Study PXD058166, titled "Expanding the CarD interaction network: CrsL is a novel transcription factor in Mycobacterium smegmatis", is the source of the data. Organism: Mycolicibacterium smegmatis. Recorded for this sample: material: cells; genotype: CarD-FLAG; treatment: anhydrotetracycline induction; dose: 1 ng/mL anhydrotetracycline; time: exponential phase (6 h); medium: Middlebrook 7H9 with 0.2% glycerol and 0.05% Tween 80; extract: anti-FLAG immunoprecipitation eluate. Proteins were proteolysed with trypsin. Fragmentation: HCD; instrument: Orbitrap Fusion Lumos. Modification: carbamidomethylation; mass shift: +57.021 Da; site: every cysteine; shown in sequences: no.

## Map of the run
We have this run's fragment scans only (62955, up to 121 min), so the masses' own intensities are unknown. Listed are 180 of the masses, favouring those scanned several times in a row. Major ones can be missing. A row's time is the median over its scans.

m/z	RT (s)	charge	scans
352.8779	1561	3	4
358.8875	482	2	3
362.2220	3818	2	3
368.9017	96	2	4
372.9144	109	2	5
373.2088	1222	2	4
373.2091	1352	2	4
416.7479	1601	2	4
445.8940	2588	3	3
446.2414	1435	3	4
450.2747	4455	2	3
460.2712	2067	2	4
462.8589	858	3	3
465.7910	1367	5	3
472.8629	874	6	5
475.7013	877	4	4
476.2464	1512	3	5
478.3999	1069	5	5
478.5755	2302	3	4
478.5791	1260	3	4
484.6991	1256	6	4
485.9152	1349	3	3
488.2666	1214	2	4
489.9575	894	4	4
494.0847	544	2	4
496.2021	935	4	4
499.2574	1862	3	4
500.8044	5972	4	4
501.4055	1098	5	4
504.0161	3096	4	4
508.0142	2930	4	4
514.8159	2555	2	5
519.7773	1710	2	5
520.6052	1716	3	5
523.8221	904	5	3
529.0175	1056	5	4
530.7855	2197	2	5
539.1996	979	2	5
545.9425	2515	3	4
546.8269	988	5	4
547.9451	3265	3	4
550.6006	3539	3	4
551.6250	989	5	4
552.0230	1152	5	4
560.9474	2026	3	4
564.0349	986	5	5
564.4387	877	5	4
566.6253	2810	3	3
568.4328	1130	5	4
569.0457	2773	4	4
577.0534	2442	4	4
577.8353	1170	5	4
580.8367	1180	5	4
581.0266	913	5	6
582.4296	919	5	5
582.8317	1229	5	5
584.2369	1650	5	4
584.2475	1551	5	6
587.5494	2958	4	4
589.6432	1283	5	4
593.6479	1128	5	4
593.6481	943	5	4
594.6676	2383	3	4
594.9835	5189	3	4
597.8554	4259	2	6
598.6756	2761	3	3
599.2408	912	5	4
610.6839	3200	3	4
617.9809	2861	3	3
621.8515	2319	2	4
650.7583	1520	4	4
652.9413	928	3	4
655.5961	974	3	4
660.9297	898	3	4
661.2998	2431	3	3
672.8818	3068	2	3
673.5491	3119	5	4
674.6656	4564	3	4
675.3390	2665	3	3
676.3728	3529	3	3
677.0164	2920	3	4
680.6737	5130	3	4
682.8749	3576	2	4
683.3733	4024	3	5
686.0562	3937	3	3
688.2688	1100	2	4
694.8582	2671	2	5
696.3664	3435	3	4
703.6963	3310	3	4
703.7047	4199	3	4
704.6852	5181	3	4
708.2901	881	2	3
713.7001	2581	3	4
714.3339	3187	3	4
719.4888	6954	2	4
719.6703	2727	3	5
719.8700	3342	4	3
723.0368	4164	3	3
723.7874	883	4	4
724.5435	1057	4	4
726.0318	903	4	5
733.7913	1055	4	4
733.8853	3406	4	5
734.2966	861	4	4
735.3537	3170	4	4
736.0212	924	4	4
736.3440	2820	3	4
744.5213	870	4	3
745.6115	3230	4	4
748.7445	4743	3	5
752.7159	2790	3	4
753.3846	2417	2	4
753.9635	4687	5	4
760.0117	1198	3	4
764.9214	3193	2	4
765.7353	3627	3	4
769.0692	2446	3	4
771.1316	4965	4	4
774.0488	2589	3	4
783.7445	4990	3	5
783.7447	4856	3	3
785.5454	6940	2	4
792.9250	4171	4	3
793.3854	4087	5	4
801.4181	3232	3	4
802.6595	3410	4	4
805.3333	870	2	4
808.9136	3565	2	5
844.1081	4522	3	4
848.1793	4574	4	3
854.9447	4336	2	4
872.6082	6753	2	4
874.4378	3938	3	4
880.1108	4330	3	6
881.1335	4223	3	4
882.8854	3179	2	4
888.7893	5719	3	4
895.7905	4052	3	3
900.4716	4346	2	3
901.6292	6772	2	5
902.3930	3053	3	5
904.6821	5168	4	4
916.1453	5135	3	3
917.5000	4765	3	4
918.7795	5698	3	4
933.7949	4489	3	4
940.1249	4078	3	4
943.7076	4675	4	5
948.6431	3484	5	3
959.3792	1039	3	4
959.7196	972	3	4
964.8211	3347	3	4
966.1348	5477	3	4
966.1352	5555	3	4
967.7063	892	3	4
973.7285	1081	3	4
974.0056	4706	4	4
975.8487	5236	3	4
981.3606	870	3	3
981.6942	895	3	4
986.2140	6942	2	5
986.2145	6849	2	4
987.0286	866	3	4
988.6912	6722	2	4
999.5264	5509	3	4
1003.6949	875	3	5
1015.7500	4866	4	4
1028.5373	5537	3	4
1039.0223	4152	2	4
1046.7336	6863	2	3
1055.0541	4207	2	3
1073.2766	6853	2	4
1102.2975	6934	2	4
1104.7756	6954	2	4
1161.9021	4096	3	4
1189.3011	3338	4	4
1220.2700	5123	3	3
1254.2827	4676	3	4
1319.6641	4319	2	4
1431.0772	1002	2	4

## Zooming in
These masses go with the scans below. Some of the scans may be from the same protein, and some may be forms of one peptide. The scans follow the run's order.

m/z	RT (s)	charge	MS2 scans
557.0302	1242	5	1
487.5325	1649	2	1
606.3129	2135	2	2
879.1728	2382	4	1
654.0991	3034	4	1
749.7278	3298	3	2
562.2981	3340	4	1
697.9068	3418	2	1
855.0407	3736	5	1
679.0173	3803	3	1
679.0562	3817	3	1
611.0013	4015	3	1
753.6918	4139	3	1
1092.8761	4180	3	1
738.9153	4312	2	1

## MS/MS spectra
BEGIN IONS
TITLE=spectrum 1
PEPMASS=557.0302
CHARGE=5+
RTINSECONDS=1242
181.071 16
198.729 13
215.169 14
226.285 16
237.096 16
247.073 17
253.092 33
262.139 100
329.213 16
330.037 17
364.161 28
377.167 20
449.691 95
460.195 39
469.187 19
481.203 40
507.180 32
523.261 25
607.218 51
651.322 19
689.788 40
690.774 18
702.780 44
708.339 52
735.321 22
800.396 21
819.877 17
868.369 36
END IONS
Likeliest peptide: not identified

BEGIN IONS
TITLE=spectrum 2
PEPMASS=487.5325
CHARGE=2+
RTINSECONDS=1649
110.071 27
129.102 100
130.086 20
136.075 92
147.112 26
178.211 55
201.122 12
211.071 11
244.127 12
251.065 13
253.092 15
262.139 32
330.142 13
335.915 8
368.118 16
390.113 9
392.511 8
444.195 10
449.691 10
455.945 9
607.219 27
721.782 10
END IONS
Likeliest peptide: not identified

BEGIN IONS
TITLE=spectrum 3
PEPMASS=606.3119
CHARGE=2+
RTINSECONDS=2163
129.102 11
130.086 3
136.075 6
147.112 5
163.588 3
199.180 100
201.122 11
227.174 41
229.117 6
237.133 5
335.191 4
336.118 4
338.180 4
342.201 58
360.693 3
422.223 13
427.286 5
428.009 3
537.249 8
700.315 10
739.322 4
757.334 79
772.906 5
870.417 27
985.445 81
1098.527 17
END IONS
Likeliest peptide: ILDIGYDSSTK, almost certain
Matched peaks: 147.112 (y1) | 335.191 (y3) | 422.223 (y4) | 537.249 (y5) | 700.315 (y6) | 757.334 (y7) | 870.417 (y8) | 985.445 (y9) | 1098.527 (y10) | 227.174 (b2) | 342.201 (b3) | 129.102 (y1-H2O) | 130.086 (y1-NH3) | 739.322 (y7-H2O) | 199.180 (a2) | 201.122 (internal-LD-CO) | 229.117 (internal-LD) | 336.118 (internal-GYD) | 136.075 (imm(Y))

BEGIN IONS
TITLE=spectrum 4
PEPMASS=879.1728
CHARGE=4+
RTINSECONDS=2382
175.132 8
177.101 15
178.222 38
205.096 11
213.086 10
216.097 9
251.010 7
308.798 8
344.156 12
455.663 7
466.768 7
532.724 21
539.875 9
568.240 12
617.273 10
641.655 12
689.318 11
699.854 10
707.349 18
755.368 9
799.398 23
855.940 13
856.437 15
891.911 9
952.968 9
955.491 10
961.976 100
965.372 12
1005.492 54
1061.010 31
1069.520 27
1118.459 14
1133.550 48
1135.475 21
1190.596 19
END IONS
Likeliest peptide: GFDGASCGVNVAIGAQSPDIAQGVDTAHETRVEGK, highly likely
Matched peaks: 955.491 (y8) | 699.854 (y13^2) | 799.398 (y15^2) | 855.940 (y16^2) | 961.976 (y18^2) | 641.655 (y18^3) | 1005.492 (y19^2) | 1069.520 (y20^2) | 1133.550 (y22^2) | 205.096 (b2) | 965.372 (b10) | 1135.475 (b12) | 755.368 (y14-NH3^2) | 952.968 (y18-H2O^2) | 1061.010 (y20-NH3^2) | 1118.459 (b12-NH3) | 177.101 (a2) | 213.086 (internal-PD) | 216.097 (internal-QS) | 344.156 (internal-GAQS) | 856.437 (y16^2 isotope)

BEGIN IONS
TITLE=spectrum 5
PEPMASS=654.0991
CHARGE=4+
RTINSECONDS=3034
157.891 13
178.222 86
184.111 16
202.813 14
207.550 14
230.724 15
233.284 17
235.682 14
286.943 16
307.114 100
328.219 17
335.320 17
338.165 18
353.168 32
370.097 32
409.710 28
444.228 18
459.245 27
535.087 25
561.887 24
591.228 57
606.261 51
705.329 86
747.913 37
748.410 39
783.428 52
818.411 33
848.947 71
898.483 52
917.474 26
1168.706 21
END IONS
Likeliest peptide: HAPDANVLVMAAAVADFRPAHVAAAK, about even
Matched peaks: 747.913 (y15^2) | 783.428 (y16^2) | 848.947 (y17^2) | 898.483 (y18^2) | 606.261 (b6) | 705.329 (b7) | 353.168 (b7^2) | 818.411 (b8) | 409.710 (b8^2) | 917.474 (b9) | 459.245 (b9^2) | 748.410 (y15^2 isotope)

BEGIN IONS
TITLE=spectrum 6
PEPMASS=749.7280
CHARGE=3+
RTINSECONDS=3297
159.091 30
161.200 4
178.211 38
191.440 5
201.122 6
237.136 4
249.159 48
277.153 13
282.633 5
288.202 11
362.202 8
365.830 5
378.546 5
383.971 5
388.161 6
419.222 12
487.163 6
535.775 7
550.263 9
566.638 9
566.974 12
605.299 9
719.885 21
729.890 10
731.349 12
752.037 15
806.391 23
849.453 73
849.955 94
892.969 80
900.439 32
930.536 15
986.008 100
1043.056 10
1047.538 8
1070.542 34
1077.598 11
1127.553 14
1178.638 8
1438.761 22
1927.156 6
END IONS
Likeliest peptide: not identified

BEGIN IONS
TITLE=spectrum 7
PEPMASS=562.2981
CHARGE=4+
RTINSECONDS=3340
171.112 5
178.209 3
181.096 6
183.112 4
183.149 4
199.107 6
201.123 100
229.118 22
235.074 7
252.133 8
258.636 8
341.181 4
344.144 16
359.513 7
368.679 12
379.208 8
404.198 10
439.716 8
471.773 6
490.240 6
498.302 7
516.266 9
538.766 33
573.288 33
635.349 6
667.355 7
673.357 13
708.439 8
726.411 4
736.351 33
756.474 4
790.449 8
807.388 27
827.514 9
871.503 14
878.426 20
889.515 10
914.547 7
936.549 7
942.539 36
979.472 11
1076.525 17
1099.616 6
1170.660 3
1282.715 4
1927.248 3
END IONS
Likeliest peptide: DLDLLRPIYAPTAAYGHFGR, almost certain
Matched peaks: 379.208 (y3) | 516.266 (y4) | 258.636 (y4^2) | 573.288 (y5) | 736.351 (y6) | 368.679 (y6^2) | 807.388 (y7) | 404.198 (y7^2) | 878.426 (y8) | 439.716 (y8^2) | 979.472 (y9) | 490.240 (y9^2) | 1076.525 (y10) | 538.766 (y10^2) | 359.513 (y10^3) | 673.357 (y18^3) | 229.118 (b2) | 344.144 (b3) | 726.411 (b6) | 936.549 (b8) | 1099.616 (b9) | 201.123 (a2) | 171.112 (internal-PT-CO) | 181.096 (internal-PT-H2O) | 199.107 (internal-PT) | 341.181 (internal-APTA) | 498.302 (internal-DLLR)

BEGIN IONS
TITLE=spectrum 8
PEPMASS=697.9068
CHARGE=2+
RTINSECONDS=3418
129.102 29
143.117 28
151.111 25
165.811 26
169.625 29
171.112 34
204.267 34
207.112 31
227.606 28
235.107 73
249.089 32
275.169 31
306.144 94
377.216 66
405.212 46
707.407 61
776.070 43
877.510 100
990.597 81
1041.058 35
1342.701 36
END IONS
Likeliest peptide: YAAVIAVGYVLGAK, highly likely
Matched peaks: 275.169 (y3) | 707.407 (y7) | 877.510 (y9) | 990.597 (y10) | 235.107 (b2) | 306.144 (b3) | 405.212 (b4) | 129.102 (y1-H2O) | 207.112 (a2) | 377.216 (a4) | 143.117 (internal-AV-CO) | 171.112 (internal-AV)

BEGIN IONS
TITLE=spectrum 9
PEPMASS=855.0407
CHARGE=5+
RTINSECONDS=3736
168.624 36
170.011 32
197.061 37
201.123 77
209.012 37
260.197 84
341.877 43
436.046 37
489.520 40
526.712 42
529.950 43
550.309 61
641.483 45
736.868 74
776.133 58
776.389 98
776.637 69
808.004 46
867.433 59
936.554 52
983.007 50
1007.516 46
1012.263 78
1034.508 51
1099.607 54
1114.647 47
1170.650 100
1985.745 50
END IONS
Compared with scan 7, this peptide measures about 2025.00 Da heavier. Shared peaks include that scan's b8 and b9. Shifted by that mass, divided by the ion's charge: that scan's y10^3 to 1034.508 (y27^3 here).
Likeliest peptide: DLDLLRPIYAPTAAYGHFGRTDIELPWEQTNKVDDLK, about even
Matched peaks: 260.197 (y2) | 736.868 (y12^2) | 1034.508 (y27^3) | 936.554 (b8) | 1099.607 (b9) | 550.309 (b9^2) | 1170.650 (b10) | 201.123 (a2)

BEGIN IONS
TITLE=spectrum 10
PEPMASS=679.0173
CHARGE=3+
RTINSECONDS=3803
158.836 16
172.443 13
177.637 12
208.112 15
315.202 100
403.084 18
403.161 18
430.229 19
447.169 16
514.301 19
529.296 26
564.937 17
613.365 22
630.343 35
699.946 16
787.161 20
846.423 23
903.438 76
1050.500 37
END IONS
Likeliest peptide: AAPVGLFVETFGSETVDPAK, highly likely
Matched peaks: 315.202 (y3) | 430.229 (y4) | 529.296 (y5) | 630.343 (y6) | 846.423 (y8) | 903.438 (y9) | 1050.500 (y10) | 514.301 (internal-PVGLF) | 613.365 (internal-PVGLFV)

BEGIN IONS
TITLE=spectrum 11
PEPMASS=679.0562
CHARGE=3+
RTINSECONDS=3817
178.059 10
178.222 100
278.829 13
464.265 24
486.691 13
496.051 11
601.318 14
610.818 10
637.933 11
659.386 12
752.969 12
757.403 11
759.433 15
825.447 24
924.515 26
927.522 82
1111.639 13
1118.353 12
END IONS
Likeliest peptide: IGQQADLVVIAPATADLLAR, about even
Matched peaks: 759.433 (y7) | 927.522 (y9) | 464.265 (y9^2) | 1111.639 (y11) | 825.447 (b8) | 924.515 (b9)

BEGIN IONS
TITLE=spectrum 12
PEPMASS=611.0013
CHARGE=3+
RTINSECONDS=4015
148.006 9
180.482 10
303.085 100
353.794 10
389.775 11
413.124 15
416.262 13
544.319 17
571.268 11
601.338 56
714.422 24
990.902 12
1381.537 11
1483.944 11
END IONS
Likeliest peptide: ATSGVATTVTDLLGQLQR, about even
Matched peaks: 416.262 (y3) | 544.319 (y4) | 601.338 (y5) | 714.422 (y6)

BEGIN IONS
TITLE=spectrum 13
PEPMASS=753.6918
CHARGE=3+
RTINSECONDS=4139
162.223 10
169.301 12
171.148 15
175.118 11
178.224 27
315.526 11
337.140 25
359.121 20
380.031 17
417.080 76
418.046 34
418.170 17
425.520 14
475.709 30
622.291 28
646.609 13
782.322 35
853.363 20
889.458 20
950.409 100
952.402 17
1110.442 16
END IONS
Likeliest peptide: VVLGLYEDFLCPACGNFER, highly likely
Matched peaks: 175.118 (y1) | 622.291 (y5) | 782.322 (y6) | 853.363 (y7) | 950.409 (y8) | 475.709 (y8^2) | 1110.442 (y9) | 889.458 (b8) | 171.148 (a2)

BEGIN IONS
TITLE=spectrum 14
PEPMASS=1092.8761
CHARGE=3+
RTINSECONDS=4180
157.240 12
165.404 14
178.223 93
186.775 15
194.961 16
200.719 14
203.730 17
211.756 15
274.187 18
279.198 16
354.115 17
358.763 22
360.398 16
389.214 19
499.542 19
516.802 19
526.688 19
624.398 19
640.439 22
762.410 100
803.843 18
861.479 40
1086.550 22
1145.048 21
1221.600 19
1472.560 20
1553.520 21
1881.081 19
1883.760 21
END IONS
Likeliest peptide: ATFFEADGQVFQKPLDYSELEVPLYDVR, about even
Matched peaks: 274.187 (y2) | 389.214 (y3) | 762.410 (y6) | 861.479 (y7)

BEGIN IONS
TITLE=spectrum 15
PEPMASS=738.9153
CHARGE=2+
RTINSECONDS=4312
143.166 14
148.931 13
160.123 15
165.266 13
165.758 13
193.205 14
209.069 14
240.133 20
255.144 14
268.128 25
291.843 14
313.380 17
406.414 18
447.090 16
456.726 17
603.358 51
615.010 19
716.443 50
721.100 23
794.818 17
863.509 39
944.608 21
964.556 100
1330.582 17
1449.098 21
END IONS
Likeliest peptide: EGVNLTFLPFIAR, highly likely
Matched peaks: 603.358 (y5) | 716.443 (y6) | 863.509 (y7) | 964.556 (y8) | 268.128 (b3-H2O)

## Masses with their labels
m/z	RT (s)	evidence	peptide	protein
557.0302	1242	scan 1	unassigned	-
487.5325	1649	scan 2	unassigned	-
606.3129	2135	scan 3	ILDIGYDSSTK	metK
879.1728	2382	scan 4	GFDGASCGVNVAIGAQSPDIAQGVDTAHETRVEGK	metK
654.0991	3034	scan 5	HAPDANVLVMAAAVADFRPAHVAAAK (uncertain)	coaBC, if the peptide is right
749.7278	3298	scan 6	unassigned	-
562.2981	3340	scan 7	DLDLLRPIYAPTAAYGHFGR	metK
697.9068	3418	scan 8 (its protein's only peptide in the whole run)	YAAVIAVGYVLGAK	Uncharacterized protein (A0R0R3) (rests on one peptide)
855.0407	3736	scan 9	DLDLLRPIYAPTAAYGHFGRTDIELPWEQTNKVDDLK (uncertain)	metK, if the peptide is right
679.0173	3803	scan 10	AAPVGLFVETFGSETVDPAK	metK
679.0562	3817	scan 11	IGQQADLVVIAPATADLLAR (uncertain)	coaBC, if the peptide is right
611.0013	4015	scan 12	ATSGVATTVTDLLGQLQR (uncertain)	mps1, if the peptide is right
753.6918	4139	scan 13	VVLGLYEDFLCPACGNFER	Serine-threonine protein kinase (A0QV12)
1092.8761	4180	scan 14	ATFFEADGQVFQKPLDYSELEVPLYDVR (uncertain)	mps1, if the peptide is right
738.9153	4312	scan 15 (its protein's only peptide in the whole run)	EGVNLTFLPFIAR	sucB (rests on one peptide)

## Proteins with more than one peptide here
- Scans 3, 4, 7 and 10: 4 peptides of S-adenosylmethionine synthase (metK, A0QWT3). These scans cover residues 74-119, 322-341 and 360-379 of its 399 residues. Scan 9 may belong here too.